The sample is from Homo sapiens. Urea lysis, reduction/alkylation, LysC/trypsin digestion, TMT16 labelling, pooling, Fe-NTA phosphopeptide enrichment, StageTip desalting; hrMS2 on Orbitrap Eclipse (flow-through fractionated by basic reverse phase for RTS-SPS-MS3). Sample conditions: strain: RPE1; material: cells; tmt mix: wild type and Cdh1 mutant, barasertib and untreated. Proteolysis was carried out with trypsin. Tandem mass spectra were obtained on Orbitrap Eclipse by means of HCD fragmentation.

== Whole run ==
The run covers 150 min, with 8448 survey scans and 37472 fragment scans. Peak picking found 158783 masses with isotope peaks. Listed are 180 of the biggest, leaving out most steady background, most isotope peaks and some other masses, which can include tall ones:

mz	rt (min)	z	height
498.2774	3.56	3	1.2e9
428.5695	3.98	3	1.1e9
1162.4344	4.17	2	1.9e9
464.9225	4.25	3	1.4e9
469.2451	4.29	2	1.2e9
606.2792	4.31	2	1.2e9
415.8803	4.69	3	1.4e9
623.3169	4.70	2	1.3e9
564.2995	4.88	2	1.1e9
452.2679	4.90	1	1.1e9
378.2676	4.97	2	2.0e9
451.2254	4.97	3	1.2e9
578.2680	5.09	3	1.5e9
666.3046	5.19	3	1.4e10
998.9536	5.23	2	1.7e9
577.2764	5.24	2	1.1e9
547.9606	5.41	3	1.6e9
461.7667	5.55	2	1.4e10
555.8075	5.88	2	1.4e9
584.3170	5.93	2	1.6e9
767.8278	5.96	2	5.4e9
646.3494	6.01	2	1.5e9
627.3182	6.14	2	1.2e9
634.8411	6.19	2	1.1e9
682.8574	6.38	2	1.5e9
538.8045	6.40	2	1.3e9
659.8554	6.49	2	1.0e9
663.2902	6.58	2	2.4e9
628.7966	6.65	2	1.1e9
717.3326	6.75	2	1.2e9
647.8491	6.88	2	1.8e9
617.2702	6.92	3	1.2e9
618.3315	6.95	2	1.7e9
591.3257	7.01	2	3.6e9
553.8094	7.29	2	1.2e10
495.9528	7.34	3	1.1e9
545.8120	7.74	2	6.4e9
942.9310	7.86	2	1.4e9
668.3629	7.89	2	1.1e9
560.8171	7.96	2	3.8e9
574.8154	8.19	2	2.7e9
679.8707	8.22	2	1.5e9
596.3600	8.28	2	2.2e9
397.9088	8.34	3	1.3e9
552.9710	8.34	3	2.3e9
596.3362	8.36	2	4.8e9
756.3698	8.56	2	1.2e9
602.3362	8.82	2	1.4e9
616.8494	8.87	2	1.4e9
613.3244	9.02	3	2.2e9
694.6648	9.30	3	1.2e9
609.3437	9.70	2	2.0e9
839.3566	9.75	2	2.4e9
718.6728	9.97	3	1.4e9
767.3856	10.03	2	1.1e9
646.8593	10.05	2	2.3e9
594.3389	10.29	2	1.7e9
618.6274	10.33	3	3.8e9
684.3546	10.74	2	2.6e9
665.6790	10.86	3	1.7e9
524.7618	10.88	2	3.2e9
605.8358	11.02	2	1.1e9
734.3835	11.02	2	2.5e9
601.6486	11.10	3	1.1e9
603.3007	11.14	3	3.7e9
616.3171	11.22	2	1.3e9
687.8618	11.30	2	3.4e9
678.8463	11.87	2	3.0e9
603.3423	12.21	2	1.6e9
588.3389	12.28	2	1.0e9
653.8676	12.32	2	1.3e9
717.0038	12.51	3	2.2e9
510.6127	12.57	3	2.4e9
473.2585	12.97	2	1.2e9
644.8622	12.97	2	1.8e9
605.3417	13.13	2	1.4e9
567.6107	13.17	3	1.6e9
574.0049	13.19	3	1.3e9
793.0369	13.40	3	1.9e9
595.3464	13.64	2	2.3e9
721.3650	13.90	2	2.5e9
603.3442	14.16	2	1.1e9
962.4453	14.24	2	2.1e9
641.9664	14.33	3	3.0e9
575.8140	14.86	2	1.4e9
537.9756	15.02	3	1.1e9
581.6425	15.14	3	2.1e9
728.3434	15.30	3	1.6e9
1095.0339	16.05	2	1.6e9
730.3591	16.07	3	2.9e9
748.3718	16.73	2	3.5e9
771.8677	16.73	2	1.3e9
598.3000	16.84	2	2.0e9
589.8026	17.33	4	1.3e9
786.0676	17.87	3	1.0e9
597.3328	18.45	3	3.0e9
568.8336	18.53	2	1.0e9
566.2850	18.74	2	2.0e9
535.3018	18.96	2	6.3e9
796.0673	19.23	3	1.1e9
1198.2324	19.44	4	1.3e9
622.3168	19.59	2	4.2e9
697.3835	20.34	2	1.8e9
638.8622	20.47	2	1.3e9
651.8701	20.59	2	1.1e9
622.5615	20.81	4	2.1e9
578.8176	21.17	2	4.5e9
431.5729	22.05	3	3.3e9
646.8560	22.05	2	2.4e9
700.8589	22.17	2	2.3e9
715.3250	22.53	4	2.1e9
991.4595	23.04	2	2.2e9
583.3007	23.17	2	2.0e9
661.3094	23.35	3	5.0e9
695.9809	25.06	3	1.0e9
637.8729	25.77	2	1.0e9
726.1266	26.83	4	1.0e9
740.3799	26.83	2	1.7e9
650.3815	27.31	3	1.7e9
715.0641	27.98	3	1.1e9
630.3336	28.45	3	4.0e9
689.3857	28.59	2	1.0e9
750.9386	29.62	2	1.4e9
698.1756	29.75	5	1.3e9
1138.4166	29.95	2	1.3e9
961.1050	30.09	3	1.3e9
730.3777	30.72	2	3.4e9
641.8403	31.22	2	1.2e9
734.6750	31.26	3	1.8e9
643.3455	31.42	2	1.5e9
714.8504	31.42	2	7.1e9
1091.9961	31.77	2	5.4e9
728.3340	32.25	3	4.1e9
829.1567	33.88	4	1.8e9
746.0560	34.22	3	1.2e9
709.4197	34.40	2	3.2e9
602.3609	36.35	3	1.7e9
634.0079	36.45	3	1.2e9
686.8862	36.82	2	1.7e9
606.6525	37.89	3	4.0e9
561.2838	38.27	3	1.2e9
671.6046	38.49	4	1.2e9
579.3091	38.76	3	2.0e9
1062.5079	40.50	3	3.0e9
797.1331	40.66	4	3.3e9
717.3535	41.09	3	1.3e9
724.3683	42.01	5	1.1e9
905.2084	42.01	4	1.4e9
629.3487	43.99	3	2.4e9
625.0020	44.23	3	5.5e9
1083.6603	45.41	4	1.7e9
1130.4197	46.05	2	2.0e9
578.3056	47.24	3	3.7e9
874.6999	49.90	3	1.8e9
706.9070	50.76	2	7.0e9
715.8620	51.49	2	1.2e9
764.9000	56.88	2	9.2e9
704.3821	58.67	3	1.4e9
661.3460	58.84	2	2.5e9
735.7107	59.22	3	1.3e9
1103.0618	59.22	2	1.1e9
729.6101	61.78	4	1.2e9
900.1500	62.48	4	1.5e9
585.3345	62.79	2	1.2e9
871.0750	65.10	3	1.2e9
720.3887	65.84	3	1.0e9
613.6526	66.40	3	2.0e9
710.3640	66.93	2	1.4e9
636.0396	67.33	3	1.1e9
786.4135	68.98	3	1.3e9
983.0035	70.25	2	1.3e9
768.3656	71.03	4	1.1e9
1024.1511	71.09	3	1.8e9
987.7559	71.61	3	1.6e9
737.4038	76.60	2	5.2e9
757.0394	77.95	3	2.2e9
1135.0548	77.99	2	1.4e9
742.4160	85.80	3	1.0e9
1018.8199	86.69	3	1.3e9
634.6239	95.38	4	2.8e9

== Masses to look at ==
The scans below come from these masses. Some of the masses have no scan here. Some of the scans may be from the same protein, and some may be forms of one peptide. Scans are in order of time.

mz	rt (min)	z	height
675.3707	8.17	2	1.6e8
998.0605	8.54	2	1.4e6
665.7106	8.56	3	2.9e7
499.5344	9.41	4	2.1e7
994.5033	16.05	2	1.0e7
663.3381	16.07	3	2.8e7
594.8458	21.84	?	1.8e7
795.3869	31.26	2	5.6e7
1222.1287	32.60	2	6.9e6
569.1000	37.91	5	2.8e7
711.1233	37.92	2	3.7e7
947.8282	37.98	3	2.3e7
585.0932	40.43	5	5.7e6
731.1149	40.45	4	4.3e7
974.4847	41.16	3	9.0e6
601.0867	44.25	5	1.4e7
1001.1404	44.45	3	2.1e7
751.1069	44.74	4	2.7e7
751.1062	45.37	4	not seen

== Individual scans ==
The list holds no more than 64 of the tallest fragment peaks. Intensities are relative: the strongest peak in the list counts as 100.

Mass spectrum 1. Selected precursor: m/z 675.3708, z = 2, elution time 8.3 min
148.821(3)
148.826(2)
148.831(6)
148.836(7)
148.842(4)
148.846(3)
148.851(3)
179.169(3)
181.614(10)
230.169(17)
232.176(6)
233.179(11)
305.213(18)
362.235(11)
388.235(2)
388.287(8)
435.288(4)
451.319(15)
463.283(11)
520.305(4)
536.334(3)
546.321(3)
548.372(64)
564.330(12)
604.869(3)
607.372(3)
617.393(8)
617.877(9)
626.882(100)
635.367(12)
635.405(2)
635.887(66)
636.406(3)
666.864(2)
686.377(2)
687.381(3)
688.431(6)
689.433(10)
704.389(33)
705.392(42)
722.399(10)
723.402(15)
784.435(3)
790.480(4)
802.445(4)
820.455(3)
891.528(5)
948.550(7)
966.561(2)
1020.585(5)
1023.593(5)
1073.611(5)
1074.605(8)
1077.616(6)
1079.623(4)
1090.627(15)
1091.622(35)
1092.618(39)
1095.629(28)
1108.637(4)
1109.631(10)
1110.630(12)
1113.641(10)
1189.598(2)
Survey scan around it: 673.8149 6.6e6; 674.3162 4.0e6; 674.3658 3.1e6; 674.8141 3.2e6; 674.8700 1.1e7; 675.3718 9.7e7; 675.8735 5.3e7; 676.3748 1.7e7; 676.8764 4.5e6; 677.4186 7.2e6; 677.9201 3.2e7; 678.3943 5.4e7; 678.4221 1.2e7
First choice: (tmtpro)-GTTAS(ph)PK(tmtpro) (very high, 99%)
Annotation:
| m/z | ion |
|---|---|
| 548.372 | y2 |
| 704.389 | b5-H3PO4 |
| 305.213 | tag ion |
| 451.319 | y1 |
| 564.330 | b3 |
| 635.367 | b4 |
| 463.283 | b2 |
| 362.235 | b1 |
| 617.393 | y3-H3PO4 |
| 688.431 | y4-H3PO4 |
| 435.288 | a2 |
| 546.321 | b3-H2O |
| 607.372 | a4 |
| 536.334 | a3 |

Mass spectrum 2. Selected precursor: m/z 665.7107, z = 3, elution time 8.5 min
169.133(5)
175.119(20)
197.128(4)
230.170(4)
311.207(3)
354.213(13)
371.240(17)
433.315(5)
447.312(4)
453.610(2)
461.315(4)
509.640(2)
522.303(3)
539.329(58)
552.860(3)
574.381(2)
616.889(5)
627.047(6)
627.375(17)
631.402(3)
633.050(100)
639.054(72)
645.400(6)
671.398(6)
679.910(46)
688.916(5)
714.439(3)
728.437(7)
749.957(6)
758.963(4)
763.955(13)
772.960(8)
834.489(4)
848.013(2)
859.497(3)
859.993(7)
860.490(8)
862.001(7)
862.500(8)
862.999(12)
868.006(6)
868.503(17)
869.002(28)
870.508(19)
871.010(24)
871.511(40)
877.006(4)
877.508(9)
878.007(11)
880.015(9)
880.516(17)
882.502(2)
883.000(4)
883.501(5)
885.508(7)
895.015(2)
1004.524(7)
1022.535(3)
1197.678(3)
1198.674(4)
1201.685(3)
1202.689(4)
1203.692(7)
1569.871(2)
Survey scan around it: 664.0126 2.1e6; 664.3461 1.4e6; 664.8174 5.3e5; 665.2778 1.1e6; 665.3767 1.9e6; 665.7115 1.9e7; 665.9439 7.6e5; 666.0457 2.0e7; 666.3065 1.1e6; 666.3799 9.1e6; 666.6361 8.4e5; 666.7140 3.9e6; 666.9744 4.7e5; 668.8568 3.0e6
First choice: (tmtpro)-RK(tmtpro)PNAGGS(ph)PAPVR (very high, 99%)
Annotation:
| m/z | ion |
|---|---|
| 633.050 | parent-H3PO4^3 |
| 539.329 | y5 |
| 679.910 | b8-H3PO4^2 |
| 175.119 | y1 |
| 371.240 | y3 |
| 354.213 | y3-NH3 |
| 763.955 | b10-H3PO4^2 |
| 728.437 | b9-H3PO4^2 |
| 1004.524 | y11-H3PO4 |
| 645.400 | b7^2 |
| 616.889 | b6^2 |
| 169.133 | int PV-CO |
| 461.315 | b1 |
| 447.312 | b2^2 |
| 197.128 | int PV |
| 522.303 | y5-NH3 |
| 552.860 | b4^2 |

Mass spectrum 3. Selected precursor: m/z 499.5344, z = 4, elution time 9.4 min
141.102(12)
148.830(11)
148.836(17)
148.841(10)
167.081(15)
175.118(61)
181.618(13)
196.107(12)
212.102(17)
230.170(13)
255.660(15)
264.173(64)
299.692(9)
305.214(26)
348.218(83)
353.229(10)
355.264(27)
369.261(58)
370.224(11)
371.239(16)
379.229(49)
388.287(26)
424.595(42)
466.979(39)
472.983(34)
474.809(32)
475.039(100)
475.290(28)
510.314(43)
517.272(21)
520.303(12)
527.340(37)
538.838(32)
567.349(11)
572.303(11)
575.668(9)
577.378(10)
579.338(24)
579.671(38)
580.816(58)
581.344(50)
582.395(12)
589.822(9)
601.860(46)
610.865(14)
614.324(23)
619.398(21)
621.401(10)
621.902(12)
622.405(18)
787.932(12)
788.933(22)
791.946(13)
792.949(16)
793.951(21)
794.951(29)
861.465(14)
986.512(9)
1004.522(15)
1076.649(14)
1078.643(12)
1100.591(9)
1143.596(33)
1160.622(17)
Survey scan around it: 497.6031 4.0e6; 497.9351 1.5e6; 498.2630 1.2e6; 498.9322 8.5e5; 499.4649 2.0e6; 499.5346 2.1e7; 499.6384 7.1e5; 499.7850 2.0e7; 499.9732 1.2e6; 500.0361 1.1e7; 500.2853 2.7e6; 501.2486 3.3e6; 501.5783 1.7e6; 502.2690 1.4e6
First choice: (tmtpro)-K(tmtpro)PNAGGS(ph)PAPVRR (very high, 99%)
Annotation:
| m/z | ion |
|---|---|
| 475.039 | parent-H3PO4^4 |
| 348.218 | y6^2 |
| 264.173 | y4^2 |
| 175.118 | y1 |
| 580.816 | y12-H3PO4^2 |
| 369.261 | b1^2 |
| 581.344 | y5-NH3 |
| 601.860 | b7-H3PO4^2 |
| 510.314 | y4-NH3 |
| 527.340 | y4 |
| 538.838 | b5^2 |
| 474.809 | b3^2 |
| 475.290 | parent-H3PO4^4 13C |
| 305.214 | tag ion |
| 1160.622 | y12-H3PO4 |
| 212.102 | int PN |
| 255.660 | y4-NH3^2 |
| 567.349 | b6^2 |
| 353.229 | int PVR |
| 299.692 | y5^2 |

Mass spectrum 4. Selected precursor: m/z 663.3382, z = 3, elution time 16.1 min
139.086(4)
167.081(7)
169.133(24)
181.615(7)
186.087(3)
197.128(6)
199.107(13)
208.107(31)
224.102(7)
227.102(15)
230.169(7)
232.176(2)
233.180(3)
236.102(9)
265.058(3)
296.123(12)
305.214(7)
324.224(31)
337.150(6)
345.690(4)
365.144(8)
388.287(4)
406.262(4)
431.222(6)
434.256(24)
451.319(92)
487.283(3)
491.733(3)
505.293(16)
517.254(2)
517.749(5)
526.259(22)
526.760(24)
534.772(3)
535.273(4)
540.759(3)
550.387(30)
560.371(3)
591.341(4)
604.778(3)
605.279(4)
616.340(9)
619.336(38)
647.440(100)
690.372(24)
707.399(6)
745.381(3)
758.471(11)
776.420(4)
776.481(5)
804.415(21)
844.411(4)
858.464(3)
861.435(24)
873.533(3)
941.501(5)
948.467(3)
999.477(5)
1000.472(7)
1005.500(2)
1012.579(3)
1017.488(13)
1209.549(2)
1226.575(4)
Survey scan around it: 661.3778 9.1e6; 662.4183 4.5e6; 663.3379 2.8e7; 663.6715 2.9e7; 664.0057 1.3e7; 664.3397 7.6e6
First choice: (tmtpro)-EANANGSS(ph)PEPVK(tmtpro) (very high, 98%)
Annotation:
| m/z | ion |
|---|---|
| 647.440 | y3 |
| 451.319 | y1 |
| 619.336 | b3 |
| 324.224 | y3^2 |
| 550.387 | y2 |
| 861.435 | b6 |
| 690.372 | b4 |
| 169.133 | int PV-CO |
| 434.256 | b1 |
| 804.415 | b5 |
| 505.293 | b2 |
| 227.102 | int PE |
| 1017.488 | b8-H3PO4 |
| 199.107 | int PE-CO |
| 758.471 | y4-H2O |
| 305.214 | tag ion |
| 197.128 | int PV |
| 776.481 | y4 |
| 591.341 | a3 |
| 844.411 | b6-NH3 |
| 406.262 | a1 |
| 776.420 | a5 |
| 873.533 | y5 |
| 186.087 | int AN |
| 265.058 | int S(ph)P |
| 487.283 | b2-H2O |
| 948.467 | b7 |

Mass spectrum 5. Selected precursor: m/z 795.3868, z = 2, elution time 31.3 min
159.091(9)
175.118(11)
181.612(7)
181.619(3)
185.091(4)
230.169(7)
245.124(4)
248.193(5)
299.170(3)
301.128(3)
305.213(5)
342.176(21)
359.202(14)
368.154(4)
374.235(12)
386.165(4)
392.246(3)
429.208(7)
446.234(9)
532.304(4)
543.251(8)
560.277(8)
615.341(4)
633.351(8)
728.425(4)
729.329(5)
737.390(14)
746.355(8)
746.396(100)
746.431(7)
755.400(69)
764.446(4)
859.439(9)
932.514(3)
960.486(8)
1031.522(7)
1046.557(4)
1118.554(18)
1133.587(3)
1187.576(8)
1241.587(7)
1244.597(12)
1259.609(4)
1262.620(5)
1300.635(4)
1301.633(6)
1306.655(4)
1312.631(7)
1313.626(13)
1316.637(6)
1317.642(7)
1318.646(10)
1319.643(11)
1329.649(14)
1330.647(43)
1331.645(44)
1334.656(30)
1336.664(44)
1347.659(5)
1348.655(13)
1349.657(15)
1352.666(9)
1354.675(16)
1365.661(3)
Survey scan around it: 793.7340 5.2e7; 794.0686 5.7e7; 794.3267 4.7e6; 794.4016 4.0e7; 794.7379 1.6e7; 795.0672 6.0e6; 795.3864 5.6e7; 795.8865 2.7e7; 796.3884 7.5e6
First choice: (tmtpro)-S(ph)SATLWNSPSR (very high, 98%)
Annotation:
| m/z | ion |
|---|---|
| 746.396 | parent-H3PO4^2 |
| 342.176 | y3-NH3 |
| 1118.554 | y10 |
| 359.202 | y3 |
| 175.118 | y1 |
| 159.091 | imm(W) |
| 446.234 | y4 |
| 859.439 | y7 |
| 560.277 | y5 |
| 633.351 | b4-H3PO4 |
| 746.355 | y6 |
| 960.486 | y8 |
| 543.251 | y5-NH3 |
| 746.431 | b5-H3PO4 |
| 1031.522 | y9 |
| 429.208 | y4-NH3 |
| 305.213 | tag ion |
| 729.329 | y6-NH3 |
| 245.124 | y2-NH3 |
| 1046.557 | b7-H3PO4 |
| 532.304 | b3-H3PO4 |
| 386.165 | int NSPS |
| 932.514 | b6-H3PO4 |
| 1133.587 | b8-H3PO4 |

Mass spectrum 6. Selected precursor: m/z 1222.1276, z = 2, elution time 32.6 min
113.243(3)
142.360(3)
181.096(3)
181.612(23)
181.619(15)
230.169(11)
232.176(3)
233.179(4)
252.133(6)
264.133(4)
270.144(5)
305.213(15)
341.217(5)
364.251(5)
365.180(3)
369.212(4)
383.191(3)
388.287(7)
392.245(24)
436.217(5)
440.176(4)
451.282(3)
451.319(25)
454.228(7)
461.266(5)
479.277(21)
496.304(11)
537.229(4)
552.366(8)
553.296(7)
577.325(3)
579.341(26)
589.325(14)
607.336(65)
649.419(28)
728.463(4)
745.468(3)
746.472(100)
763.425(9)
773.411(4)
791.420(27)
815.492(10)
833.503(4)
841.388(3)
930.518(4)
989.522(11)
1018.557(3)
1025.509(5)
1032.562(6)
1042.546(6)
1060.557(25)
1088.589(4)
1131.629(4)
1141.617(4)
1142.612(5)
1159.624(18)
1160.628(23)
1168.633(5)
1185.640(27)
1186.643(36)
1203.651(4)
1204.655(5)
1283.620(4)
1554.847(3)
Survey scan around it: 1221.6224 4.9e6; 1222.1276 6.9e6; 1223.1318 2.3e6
First choice: (tmtpro)-SSQPSPTAVPASDS(ph)PPTK(tmtpro) at M+1 (high, 85%); else (tmtpro)-SSQPSPTAVPAS(ph)DSPPTK(tmtpro) at M+1 (very low, 15%)
Too few site-determining ions to place the modification firmly.
Annotation (best match):
| m/z | ion |
|---|---|
| 746.472 | y4 |
| 607.336 | b3 |
| 1186.643 | y9-H3PO4 13C |
| 649.419 | y3 |
| 791.420 | b5 |
| 1185.640 | y9-H3PO4 |
| 579.341 | a3 |
| 1060.557 | b8 |
| 451.319 | y1 |
| 392.245 | b1 |
| 1160.628 | b9 13C |
| 479.277 | b2 |
| 1159.624 | b9 |
| 305.213 | tag ion |
| 589.325 | b3-H2O |
| 989.522 | b7 |
| 815.492 | y5-H3PO4 |
| 763.425 | a5 |
| 552.366 | y2 |
| 553.296 | int PSPTAV |
| 454.228 | int PSPTA |
| 1032.562 | a8 |
| 252.133 | int PTA-H2O |
| 1042.546 | b8-H2O |
| 364.251 | a1 |
| 461.266 | b2-H2O |
| 1142.612 | b9-H2O 13C |
| 270.144 | int PTA |
| 1131.629 | a9 |
| 728.463 | y4-H2O |
| 1141.617 | b9-H2O |
| 930.518 | y6-H3PO4 |
| 1088.589 | y8-H3PO4 |
| 1283.620 | y9 |
| 369.212 | int PTAV |
| 773.411 | b5-H2O |
| 383.191 | int PSPT |
| 451.282 | a2 |

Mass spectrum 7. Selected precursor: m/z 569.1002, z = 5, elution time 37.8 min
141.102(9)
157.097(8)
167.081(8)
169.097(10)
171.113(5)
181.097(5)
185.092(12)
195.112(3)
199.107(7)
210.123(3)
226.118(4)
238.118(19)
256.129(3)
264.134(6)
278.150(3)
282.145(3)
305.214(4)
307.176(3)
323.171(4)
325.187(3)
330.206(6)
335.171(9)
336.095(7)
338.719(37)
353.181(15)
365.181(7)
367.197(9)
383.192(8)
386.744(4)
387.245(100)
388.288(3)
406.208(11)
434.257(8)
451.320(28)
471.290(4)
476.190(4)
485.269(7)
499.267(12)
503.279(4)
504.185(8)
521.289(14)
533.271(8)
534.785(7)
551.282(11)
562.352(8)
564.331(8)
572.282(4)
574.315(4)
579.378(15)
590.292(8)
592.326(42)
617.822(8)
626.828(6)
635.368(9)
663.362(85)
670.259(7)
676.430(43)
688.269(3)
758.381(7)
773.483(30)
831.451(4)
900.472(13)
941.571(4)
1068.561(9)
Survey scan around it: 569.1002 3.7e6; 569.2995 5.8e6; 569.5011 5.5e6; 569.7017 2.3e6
First choice: (tmtpro)-ESAAPAS(ph)PAPSPAPSPTPAPPQK(tmtpro) (very high, 99%)
Annotation:
| m/z | ion |
|---|---|
| 387.245 | y4^2 |
| 663.362 | b4 |
| 676.430 | y3 |
| 592.326 | b3 |
| 338.719 | y3^2 |
| 773.483 | y4 |
| 451.320 | y1 |
| 238.118 | int APS-H2O |
| 353.181 | int PAPS |
| 579.378 | y2 |
| 521.289 | b2 |
| 900.472 | b7-H3PO4 |
| 185.092 | int PS |
| 551.282 | int PAPSPT |
| 169.097 | int AP |
| 1068.561 | b9-H3PO4 |
| 367.197 | int PTPA |
| 635.368 | a4 |
| 141.102 | int AP-CO |
| 434.257 | b1 |
| 562.352 | y2-NH3 |
| 564.331 | a3 |
| 157.097 | int PS-CO |
| 167.081 | int PS-H2O |
| 504.185 | int PAS(ph)PA |
| 383.192 | int PSPT |
| 199.107 | int PT |
| 336.095 | int PAS(ph) |
| 330.206 | y3-NH3^2 |
| 264.134 | int PSP-H2O |
| 171.113 | int PT-CO |
| 181.097 | int PT-H2O |
| 574.315 | b3-H2O |
| 471.290 | y6^2 |
| 503.279 | b2-H2O |
| 323.171 | int PPQ |
| 226.118 | int PQ |
| 305.214 | tag ion |
| 941.571 | y6 |
| 831.451 | b6 |
| 256.129 | int APS |
| 282.145 | int PSP |
| 195.112 | int PP |

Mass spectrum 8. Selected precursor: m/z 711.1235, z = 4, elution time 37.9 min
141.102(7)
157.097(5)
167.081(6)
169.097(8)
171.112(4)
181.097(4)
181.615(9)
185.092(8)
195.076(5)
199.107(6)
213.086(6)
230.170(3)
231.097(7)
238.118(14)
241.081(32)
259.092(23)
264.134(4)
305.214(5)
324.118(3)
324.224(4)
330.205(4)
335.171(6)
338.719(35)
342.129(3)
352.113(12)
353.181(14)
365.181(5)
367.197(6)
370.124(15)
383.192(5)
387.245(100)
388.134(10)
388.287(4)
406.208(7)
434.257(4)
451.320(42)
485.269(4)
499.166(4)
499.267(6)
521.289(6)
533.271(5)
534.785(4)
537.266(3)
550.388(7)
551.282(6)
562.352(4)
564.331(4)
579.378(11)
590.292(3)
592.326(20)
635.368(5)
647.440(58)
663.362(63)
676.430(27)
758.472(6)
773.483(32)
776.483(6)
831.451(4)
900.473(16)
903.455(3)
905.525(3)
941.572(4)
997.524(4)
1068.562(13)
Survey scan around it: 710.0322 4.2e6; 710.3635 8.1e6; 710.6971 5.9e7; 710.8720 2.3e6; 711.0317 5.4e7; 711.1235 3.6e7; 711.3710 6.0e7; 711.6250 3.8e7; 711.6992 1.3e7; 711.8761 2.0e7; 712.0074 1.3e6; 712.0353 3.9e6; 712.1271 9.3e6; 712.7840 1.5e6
The same neutral mass as scan 7, in a different charge state and at about the same time. Recurring here: that scan's b6, y1, y2, y3, y3^2, y4, y4^2 and y6.
First choice: (tmtpro)-ESAAPAS(ph)PAPSPAPSPTPAPPQK(tmtpro) (very high, 98%)
Annotation:
| m/z | ion |
|---|---|
| 387.245 | y4^2 |
| 663.362 | b4 |
| 451.320 | y1 |
| 338.719 | y3^2 |
| 773.483 | y4 |
| 676.430 | y3 |
| 592.326 | b3 |
| 900.473 | b7-H3PO4 |
| 353.181 | int PAPS |
| 1068.562 | b9-H3PO4 |
| 579.378 | y2 |
| 169.097 | int AP |
| 185.092 | int PS |
| 141.102 | int AP-CO |
| 199.107 | int PT |
| 167.081 | int PS-H2O |
| 551.282 | int PAPSPT |
| 367.197 | int PTPA |
| 521.289 | b2 |
| 383.192 | int PSPT |
| 635.368 | a4 |
| 157.097 | int PS-CO |
| 305.214 | tag ion |
| 330.205 | y3-NH3^2 |
| 171.112 | int PT-CO |
| 181.097 | int PT-H2O |
| 434.257 | b1 |
| 562.352 | y2-NH3 |
| 831.451 | b6 |
| 997.524 | b8-H3PO4 |
| 564.331 | a3 |
| 941.572 | y6 |
| 537.266 | int PSPAPS |

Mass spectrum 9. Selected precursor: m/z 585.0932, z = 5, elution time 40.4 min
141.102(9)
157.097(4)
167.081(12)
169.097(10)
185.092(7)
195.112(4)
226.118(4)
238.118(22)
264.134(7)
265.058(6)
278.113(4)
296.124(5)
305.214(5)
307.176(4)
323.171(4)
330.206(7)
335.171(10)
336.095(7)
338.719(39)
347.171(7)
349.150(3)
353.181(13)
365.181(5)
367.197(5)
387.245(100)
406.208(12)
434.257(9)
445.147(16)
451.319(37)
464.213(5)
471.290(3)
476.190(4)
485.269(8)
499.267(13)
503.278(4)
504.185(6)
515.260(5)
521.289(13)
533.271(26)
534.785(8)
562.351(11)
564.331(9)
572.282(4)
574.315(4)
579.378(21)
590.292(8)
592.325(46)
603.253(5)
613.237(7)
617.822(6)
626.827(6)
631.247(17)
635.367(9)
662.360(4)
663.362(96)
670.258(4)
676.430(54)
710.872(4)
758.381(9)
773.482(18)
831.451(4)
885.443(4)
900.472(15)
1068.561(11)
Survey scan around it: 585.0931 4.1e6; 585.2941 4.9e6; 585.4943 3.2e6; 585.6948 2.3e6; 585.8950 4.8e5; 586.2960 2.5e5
Compared with scan 8, the neutral mass is about 79.96 Da heavier. Recurring here: that scan's b4, b6, y1, y2, y3, y3^2, y4 and y4^2.
First choice: (tmtpro)-ESAAPAS(ph)PAPSPAPS(ph)PTPAPPQK(tmtpro) (low, 60%); else (tmtpro)-ESAAPAS(ph)PAPSPAPSPT(ph)PAPPQK(tmtpro) (very low, 35%); else (tmtpro)-ESAAPAS(ph)PAPS(ph)PAPSPTPAPPQK(tmtpro) (very low, 5%)
Too few site-determining ions to place the modification firmly.
Annotation (best match):
| m/z | ion |
|---|---|
| 387.245 | y4^2 |
| 663.362 | b4 |
| 676.430 | y3 |
| 592.325 | b3 |
| 338.719 | y3^2 |
| 451.319 | y1 |
| 579.378 | y2 |
| 773.482 | y4 |
| 631.247 | int PAPS(ph)PT |
| 900.472 | b7-H3PO4 |
| 353.181 | int PAPS |
| 521.289 | b2 |
| 167.081 | int PS-H2O |
| 562.351 | y2-NH3 |
| 1068.561 | b9-H3PO4 |
| 169.097 | int AP |
| 141.102 | int AP-CO |
| 635.367 | a4 |
| 564.331 | a3 |
| 434.257 | b1 |
| 185.092 | int PS |
| 336.095 | int PAS(ph) |
| 330.206 | y3-NH3^2 |
| 504.185 | int PAS(ph)PA |
| 265.058 | int S(ph)P |
| 367.197 | int PTPA |
| 305.214 | tag ion |
| 157.097 | int PS-CO |
| 323.171 | int PPQ |
| 226.118 | int PQ |
| 831.451 | b6 |
| 574.315 | b3-H2O |
| 503.278 | b2-H2O |
| 195.112 | int PP |
| 471.290 | y6^2 |

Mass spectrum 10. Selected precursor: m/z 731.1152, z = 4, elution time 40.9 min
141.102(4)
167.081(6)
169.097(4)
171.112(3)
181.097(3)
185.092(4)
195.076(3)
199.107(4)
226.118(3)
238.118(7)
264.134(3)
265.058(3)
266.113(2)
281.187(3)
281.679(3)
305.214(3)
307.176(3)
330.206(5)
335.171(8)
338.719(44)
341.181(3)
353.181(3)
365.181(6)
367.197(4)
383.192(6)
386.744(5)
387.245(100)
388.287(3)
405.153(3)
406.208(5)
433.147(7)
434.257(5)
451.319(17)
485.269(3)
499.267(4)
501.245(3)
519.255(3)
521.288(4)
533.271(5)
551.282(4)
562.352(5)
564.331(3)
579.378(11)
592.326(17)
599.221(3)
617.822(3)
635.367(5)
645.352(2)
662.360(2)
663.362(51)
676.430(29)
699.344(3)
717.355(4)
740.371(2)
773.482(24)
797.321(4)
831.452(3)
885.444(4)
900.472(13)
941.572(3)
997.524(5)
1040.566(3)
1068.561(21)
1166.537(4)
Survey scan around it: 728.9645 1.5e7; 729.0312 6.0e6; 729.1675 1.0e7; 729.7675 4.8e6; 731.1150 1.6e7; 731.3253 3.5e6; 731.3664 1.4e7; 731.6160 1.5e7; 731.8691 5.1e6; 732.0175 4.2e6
First choice: (tmtpro)-ESAAPAS(ph)PAPS(ph)PAPSPTPAPPQK(tmtpro) (low, 45%); else (tmtpro)-ESAAPAS(ph)PAPSPAPS(ph)PTPAPPQK(tmtpro) (very low, 35%); else (tmtpro)-ESAAPAS(ph)PAPSPAPSPT(ph)PAPPQK(tmtpro) (very low, 20%)
Too few site-determining ions to place the modification firmly.
Annotation (best match):
| m/z | ion |
|---|---|
| 387.245 | y4^2 |
| 663.362 | b4 |
| 338.719 | y3^2 |
| 676.430 | y3 |
| 773.482 | y4 |
| 1068.561 | b9-H3PO4 |
| 592.326 | b3 |
| 451.319 | y1 |
| 900.472 | b7-H3PO4 |
| 579.378 | y2 |
| 433.147 | int PAS(ph)P |
| 167.081 | int PS-H2O |
| 383.192 | int PSPT |
| 330.206 | y3-NH3^2 |
| 434.257 | b1 |
| 562.352 | y2-NH3 |
| 997.524 | b8-H3PO4 |
| 635.367 | a4 |
| 367.197 | int PTPA |
| 1166.537 | b9 |
| 521.288 | b2 |
| 169.097 | int AP |
| 141.102 | int AP-CO |
| 199.107 | int PT |
| 551.282 | int PAPSPT |
| 185.092 | int PS |
| 171.112 | int PT-CO |
| 181.097 | int PT-H2O |
| 831.452 | b6 |
| 305.214 | tag ion |
| 226.118 | int PQ |
| 564.331 | a3 |
| 281.679 | y2-NH3^2 |
| 353.181 | int PAPS |
| 265.058 | int S(ph)P |
| 941.572 | y6 |
| 645.352 | b4-H2O |

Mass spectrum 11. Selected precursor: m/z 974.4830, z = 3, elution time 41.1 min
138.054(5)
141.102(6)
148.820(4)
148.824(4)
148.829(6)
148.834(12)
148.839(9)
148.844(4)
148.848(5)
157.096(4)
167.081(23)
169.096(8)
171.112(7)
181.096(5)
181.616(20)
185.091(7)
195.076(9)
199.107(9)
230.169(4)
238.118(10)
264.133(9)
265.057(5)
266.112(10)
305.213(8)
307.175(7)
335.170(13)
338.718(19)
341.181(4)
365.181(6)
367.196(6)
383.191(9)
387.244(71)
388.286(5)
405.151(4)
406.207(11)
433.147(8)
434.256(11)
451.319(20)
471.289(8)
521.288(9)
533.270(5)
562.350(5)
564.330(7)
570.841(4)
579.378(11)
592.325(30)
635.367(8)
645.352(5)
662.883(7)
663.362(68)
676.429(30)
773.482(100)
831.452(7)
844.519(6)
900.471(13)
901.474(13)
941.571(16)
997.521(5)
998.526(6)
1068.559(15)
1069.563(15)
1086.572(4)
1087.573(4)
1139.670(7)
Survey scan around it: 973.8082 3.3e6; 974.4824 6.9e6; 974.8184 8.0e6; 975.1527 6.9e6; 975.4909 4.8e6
First choice: (tmtpro)-ESAAPASPAPS(ph)PAPS(ph)PTPAPPQK(tmtpro) (low, 50%); else (tmtpro)-ESAAPAS(ph)PAPS(ph)PAPSPTPAPPQK(tmtpro) (very low, 25%); else (tmtpro)-ESAAPAS(ph)PAPSPAPS(ph)PTPAPPQK(tmtpro) (very low, 20%)
Too few site-determining ions to place the modification firmly.
Annotation (best match):
| m/z | ion |
|---|---|
| 773.482 | y4 |
| 387.244 | y4^2 |
| 663.362 | b4 |
| 592.325 | b3 |
| 676.429 | y3 |
| 167.081 | int SP-H2O |
| 451.319 | y1 |
| 338.718 | y3^2 |
| 941.571 | y6 |
| 1069.563 | b9-H2O 13C |
| 1068.559 | b9-H2O |
| 901.474 | b7-H2O 13C |
| 900.471 | b7-H2O |
| 579.378 | y2 |
| 434.256 | b1 |
| 199.107 | int PT |
| 521.288 | b2 |
| 169.096 | int AP |
| 635.367 | a4 |
| 433.147 | int PAPS(ph) |
| 471.289 | y6^2 |
| 305.213 | tag ion |
| 185.091 | int SP |
| 564.330 | a3 |
| 1139.670 | y8 |
| 171.112 | int PT-CO |
| 831.452 | b6 |
| 998.526 | b8-H2O 13C |
| 844.519 | y5 |
| 141.102 | int AP-CO |
| 367.196 | int PTPA |
| 181.096 | int PT-H2O |
| 265.057 | int PS(ph) |
| 997.521 | b8-H2O |
| 562.350 | y2-NH3 |
| 645.352 | b4-H2O |
| 1087.573 | b9 13C |
| 1086.572 | b9 |
| 157.096 | int SP-CO |

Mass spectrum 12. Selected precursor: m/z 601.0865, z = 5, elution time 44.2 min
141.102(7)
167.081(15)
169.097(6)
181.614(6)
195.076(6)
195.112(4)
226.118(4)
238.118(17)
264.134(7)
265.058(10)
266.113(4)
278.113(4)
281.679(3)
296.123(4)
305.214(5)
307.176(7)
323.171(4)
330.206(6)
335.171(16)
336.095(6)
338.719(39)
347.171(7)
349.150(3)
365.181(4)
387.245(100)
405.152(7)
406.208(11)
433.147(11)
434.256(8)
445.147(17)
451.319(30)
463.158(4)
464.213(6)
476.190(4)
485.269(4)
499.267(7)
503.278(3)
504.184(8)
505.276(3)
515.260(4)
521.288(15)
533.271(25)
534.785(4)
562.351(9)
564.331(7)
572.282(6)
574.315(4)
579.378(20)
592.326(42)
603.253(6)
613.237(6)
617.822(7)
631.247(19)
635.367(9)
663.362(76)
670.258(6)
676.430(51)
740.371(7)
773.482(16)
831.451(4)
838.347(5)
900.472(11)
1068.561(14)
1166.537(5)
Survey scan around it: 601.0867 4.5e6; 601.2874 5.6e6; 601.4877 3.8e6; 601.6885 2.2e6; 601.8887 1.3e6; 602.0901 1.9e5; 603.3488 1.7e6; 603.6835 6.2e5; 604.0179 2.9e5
First choice: (tmtpro)-ESAAPAS(ph)PAPSPAPS(ph)PT(ph)PAPPQK(tmtpro) (very low, 35%); else (tmtpro)-ESAAPAS(ph)PAPS(ph)PAPS(ph)PTPAPPQK(tmtpro) (very low, 30%); else (tmtpro)-ESAAPAS(ph)PAPS(ph)PAPSPT(ph)PAPPQK(tmtpro) (very low, 30%)
Too few site-determining ions to place the modification firmly.
Annotation (best match):
| m/z | ion |
|---|---|
| 387.245 | y4^2 |
| 663.362 | b4 |
| 676.430 | y3 |
| 592.326 | b3 |
| 338.719 | y3^2 |
| 451.319 | y1 |
| 579.378 | y2 |
| 773.482 | y4 |
| 521.288 | b2 |
| 1068.561 | b9-H3PO4 |
| 900.472 | b7-H3PO4 |
| 433.147 | int PAS(ph)P |
| 265.058 | int S(ph)P |
| 562.351 | y2-NH3 |
| 635.367 | a4 |
| 434.256 | b1 |
| 504.184 | int PAS(ph)PA |
| 564.331 | a3 |
| 141.102 | int AP-CO |
| 169.097 | int AP |
| 336.095 | int PAS(ph) |
| 330.206 | y3-NH3^2 |
| 1166.537 | b9 |
| 305.214 | tag ion |
| 226.118 | int PQ |
| 574.315 | b3-H2O |
| 323.171 | int PPQ |
| 831.451 | b6 |
| 195.112 | int PP |
| 503.278 | b2-H2O |
| 281.679 | y2-NH3^2 |

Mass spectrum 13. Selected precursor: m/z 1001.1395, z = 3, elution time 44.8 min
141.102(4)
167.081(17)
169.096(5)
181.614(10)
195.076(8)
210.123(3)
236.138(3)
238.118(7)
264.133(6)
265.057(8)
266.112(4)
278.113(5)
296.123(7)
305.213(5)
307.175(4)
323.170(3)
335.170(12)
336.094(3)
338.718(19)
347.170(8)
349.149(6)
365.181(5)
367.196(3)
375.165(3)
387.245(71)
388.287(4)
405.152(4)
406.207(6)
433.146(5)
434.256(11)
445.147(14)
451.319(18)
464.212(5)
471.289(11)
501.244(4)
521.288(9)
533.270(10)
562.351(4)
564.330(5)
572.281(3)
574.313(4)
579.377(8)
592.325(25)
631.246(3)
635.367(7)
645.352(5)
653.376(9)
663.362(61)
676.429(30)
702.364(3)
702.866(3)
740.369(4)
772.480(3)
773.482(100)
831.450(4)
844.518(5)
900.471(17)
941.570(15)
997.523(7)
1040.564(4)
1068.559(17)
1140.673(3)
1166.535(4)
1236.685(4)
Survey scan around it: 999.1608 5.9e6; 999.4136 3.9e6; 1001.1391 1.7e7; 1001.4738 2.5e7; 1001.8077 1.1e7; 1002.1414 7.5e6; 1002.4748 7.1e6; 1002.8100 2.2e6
Against scan 8, this peptide measures about 159.93 Da heavier. Recurring here: that scan's b6, y1, y2, y3, y3^2, y4, y4^2 and y6.
First choice: (tmtpro)-ESAAPAS(ph)PAPS(ph)PAPS(ph)PTPAPPQK(tmtpro) (low, 55%); else (tmtpro)-ESAAPAS(ph)PAPS(ph)PAPSPT(ph)PAPPQK(tmtpro) (low, 40%)
Too few site-determining ions to place the modification firmly.
Annotation (best match):
| m/z | ion |
|---|---|
| 773.482 | y4 |
| 387.245 | y4^2 |
| 663.362 | b4 |
| 676.429 | y3 |
| 592.325 | b3 |
| 338.718 | y3^2 |
| 451.319 | y1 |
| 1068.559 | b9-H3PO4 |
| 900.471 | b7-H3PO4 |
| 941.570 | y6 |
| 471.289 | y6^2 |
| 434.256 | b1 |
| 653.376 | y10-H3PO4^2 |
| 521.288 | b2 |
| 265.057 | int S(ph)P |
| 579.377 | y2 |
| 997.523 | b8-H3PO4 |
| 635.367 | a4 |
| 433.146 | int PAS(ph)P |
| 844.518 | y5 |
| 169.096 | int AP |
| 564.330 | a3 |
| 305.213 | tag ion |
| 645.352 | b4-H2O |
| 141.102 | int AP-CO |
| 574.313 | b3-H2O |
| 1166.535 | b9 |
| 562.351 | y2-NH3 |
| 831.450 | b6 |
| 702.866 | y10^2 13C |
| 702.364 | y10^2 |
| 336.094 | int PAS(ph) |
| 323.170 | int PPQ |
| 631.246 | int PAPS(ph)PT |
| 367.196 | int PTPA |

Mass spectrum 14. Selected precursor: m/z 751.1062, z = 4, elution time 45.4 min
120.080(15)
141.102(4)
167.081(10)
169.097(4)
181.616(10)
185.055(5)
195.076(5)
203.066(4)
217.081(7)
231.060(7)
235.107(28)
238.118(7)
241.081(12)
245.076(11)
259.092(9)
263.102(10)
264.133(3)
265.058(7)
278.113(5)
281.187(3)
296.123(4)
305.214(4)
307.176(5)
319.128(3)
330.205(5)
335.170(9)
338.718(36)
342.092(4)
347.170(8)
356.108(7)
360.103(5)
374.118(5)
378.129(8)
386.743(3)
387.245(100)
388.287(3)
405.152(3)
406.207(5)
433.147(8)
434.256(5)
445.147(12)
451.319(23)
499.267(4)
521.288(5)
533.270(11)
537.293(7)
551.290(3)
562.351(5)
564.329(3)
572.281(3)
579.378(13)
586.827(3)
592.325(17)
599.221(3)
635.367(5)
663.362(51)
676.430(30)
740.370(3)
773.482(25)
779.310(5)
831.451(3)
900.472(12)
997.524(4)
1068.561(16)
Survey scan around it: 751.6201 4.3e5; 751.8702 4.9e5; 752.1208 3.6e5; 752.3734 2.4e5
First choice: (tmtpro)-ESAAPAS(ph)PAPS(ph)PAPS(ph)PTPAPPQK(tmtpro) (very low, 35%); else (tmtpro)-ESAAPAS(ph)PAPS(ph)PAPSPT(ph)PAPPQK(tmtpro) (very low, 35%); else (tmtpro)-ESAAPAS(ph)PAPSPAPS(ph)PT(ph)PAPPQK(tmtpro) (very low, 30%)
Too few site-determining ions to place the modification firmly.
Annotation (best match):
| m/z | ion |
|---|---|
| 387.245 | y4^2 |
| 663.362 | b4 |
| 338.718 | y3^2 |
| 676.430 | y3 |
| 773.482 | y4 |
| 451.319 | y1 |
| 592.325 | b3 |
| 1068.561 | b9-H3PO4 |
| 579.378 | y2 |
| 900.472 | b7-H3PO4 |
| 433.147 | int PAS(ph)P |
| 265.058 | int S(ph)P |
| 330.205 | y3-NH3^2 |
| 434.256 | b1 |
| 635.367 | a4 |
| 562.351 | y2-NH3 |
| 521.288 | b2 |
| 169.097 | int AP |
| 141.102 | int AP-CO |
| 997.524 | b8-H3PO4 |
| 305.214 | tag ion |
| 831.451 | b6 |
| 564.329 | a3 |

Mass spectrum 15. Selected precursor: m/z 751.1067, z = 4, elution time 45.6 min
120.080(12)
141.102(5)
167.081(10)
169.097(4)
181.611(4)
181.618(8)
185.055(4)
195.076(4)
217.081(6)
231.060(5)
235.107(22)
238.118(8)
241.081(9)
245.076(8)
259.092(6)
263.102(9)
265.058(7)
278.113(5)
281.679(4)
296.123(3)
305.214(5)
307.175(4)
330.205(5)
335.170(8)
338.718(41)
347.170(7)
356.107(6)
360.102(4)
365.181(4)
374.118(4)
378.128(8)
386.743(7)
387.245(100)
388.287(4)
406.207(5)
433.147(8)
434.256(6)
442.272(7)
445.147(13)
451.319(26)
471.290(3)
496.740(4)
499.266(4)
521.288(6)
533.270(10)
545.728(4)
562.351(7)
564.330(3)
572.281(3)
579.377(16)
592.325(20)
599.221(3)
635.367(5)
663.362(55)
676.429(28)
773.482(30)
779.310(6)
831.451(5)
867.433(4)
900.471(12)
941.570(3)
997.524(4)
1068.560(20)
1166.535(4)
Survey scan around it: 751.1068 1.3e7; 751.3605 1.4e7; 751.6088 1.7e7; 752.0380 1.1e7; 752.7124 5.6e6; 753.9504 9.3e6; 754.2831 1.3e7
First choice: (tmtpro)-ESAAPAS(ph)PAPS(ph)PAPS(ph)PTPAPPQK(tmtpro) (low, 45%); else (tmtpro)-ESAAPAS(ph)PAPS(ph)PAPSPT(ph)PAPPQK(tmtpro) (very low, 30%); else (tmtpro)-ESAAPAS(ph)PAPSPAPS(ph)PT(ph)PAPPQK(tmtpro) (very low, 25%)
Too few site-determining ions to place the modification firmly.
Annotation (best match):
| m/z | ion |
|---|---|
| 387.245 | y4^2 |
| 663.362 | b4 |
| 338.718 | y3^2 |
| 773.482 | y4 |
| 676.429 | y3 |
| 451.319 | y1 |
| 1068.560 | b9-H3PO4 |
| 592.325 | b3 |
| 579.377 | y2 |
| 900.471 | b7-H3PO4 |
| 433.147 | int PAS(ph)P |
| 562.351 | y2-NH3 |
| 265.058 | int S(ph)P |
| 521.288 | b2 |
| 434.256 | b1 |
| 330.205 | y3-NH3^2 |
| 635.367 | a4 |
| 141.102 | int AP-CO |
| 831.451 | b6 |
| 305.214 | tag ion |
| 169.097 | int AP |
| 997.524 | b8-H3PO4 |
| 1166.535 | b9 |
| 281.679 | y2-NH3^2 |
| 564.330 | a3 |
| 941.570 | y6 |
| 471.290 | y6^2 |

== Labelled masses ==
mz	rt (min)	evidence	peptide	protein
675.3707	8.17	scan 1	(tmtpro)-GTTAS(ph)PK(tmtpro)	MAP7D1
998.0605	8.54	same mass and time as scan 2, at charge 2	(tmtpro)-RK(tmtpro)PNAGGS(ph)PAPVR	MAP7D1
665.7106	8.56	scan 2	(tmtpro)-RK(tmtpro)PNAGGS(ph)PAPVR	MAP7D1
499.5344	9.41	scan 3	(tmtpro)-K(tmtpro)PNAGGS(ph)PAPVRR	MAP7D1
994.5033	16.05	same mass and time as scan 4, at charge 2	(tmtpro)-EANANGSS(ph)PEPVK(tmtpro)	MAP7D1
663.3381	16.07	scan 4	(tmtpro)-EANANGSS(ph)PEPVK(tmtpro)	MAP7D1
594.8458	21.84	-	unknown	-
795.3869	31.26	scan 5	(tmtpro)-S(ph)SATLWNSPSR	MAP7D1
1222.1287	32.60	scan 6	(tmtpro)-SSQPSPTAVPASDS(ph)PPTK(tmtpro) at M+1 (site uncertain)	MAP7D1
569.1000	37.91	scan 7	(tmtpro)-ESAAPAS(ph)PAPSPAPSPTPAPPQK(tmtpro)	MAP7D1
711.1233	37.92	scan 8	(tmtpro)-ESAAPAS(ph)PAPSPAPSPTPAPPQK(tmtpro)	MAP7D1
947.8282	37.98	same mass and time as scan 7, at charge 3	(tmtpro)-ESAAPAS(ph)PAPSPAPSPTPAPPQK(tmtpro)	MAP7D1
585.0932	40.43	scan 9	(tmtpro)-ESAAPAS(ph)PAPSPAPS(ph)PTPAPPQK(tmtpro) (site uncertain)	MAP7D1
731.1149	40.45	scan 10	(tmtpro)-ESAAPAS(ph)PAPS(ph)PAPSPTPAPPQK(tmtpro) (site uncertain)	MAP7D1
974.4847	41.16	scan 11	(tmtpro)-ESAAPASPAPS(ph)PAPS(ph)PTPAPPQK(tmtpro) (site uncertain)	MAP7D1
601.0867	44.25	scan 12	(tmtpro)-ESAAPAS(ph)PAPSPAPS(ph)PT(ph)PAPPQK(tmtpro) (site uncertain)	MAP7D1
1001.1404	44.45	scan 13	(tmtpro)-ESAAPAS(ph)PAPS(ph)PAPS(ph)PTPAPPQK(tmtpro) (site uncertain)	MAP7D1
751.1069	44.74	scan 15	(tmtpro)-ESAAPAS(ph)PAPS(ph)PAPS(ph)PTPAPPQK(tmtpro) (site uncertain)	MAP7D1
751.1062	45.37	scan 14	(tmtpro)-ESAAPAS(ph)PAPS(ph)PAPS(ph)PTPAPPQK(tmtpro) (site uncertain)	MAP7D1

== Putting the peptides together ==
- Scans 1, 2, 3, 4, 5, 6, 7, 8, 9, 10, 11, 12, 13, 14 and 15: 7 peptides of MAP7 domain-containing protein 1 (MAP7D1, Q3KQU3). These scans cover residues 112-129, 273-283, 392-405, 499-505, 538-560 and 735-747 of its 841 residues.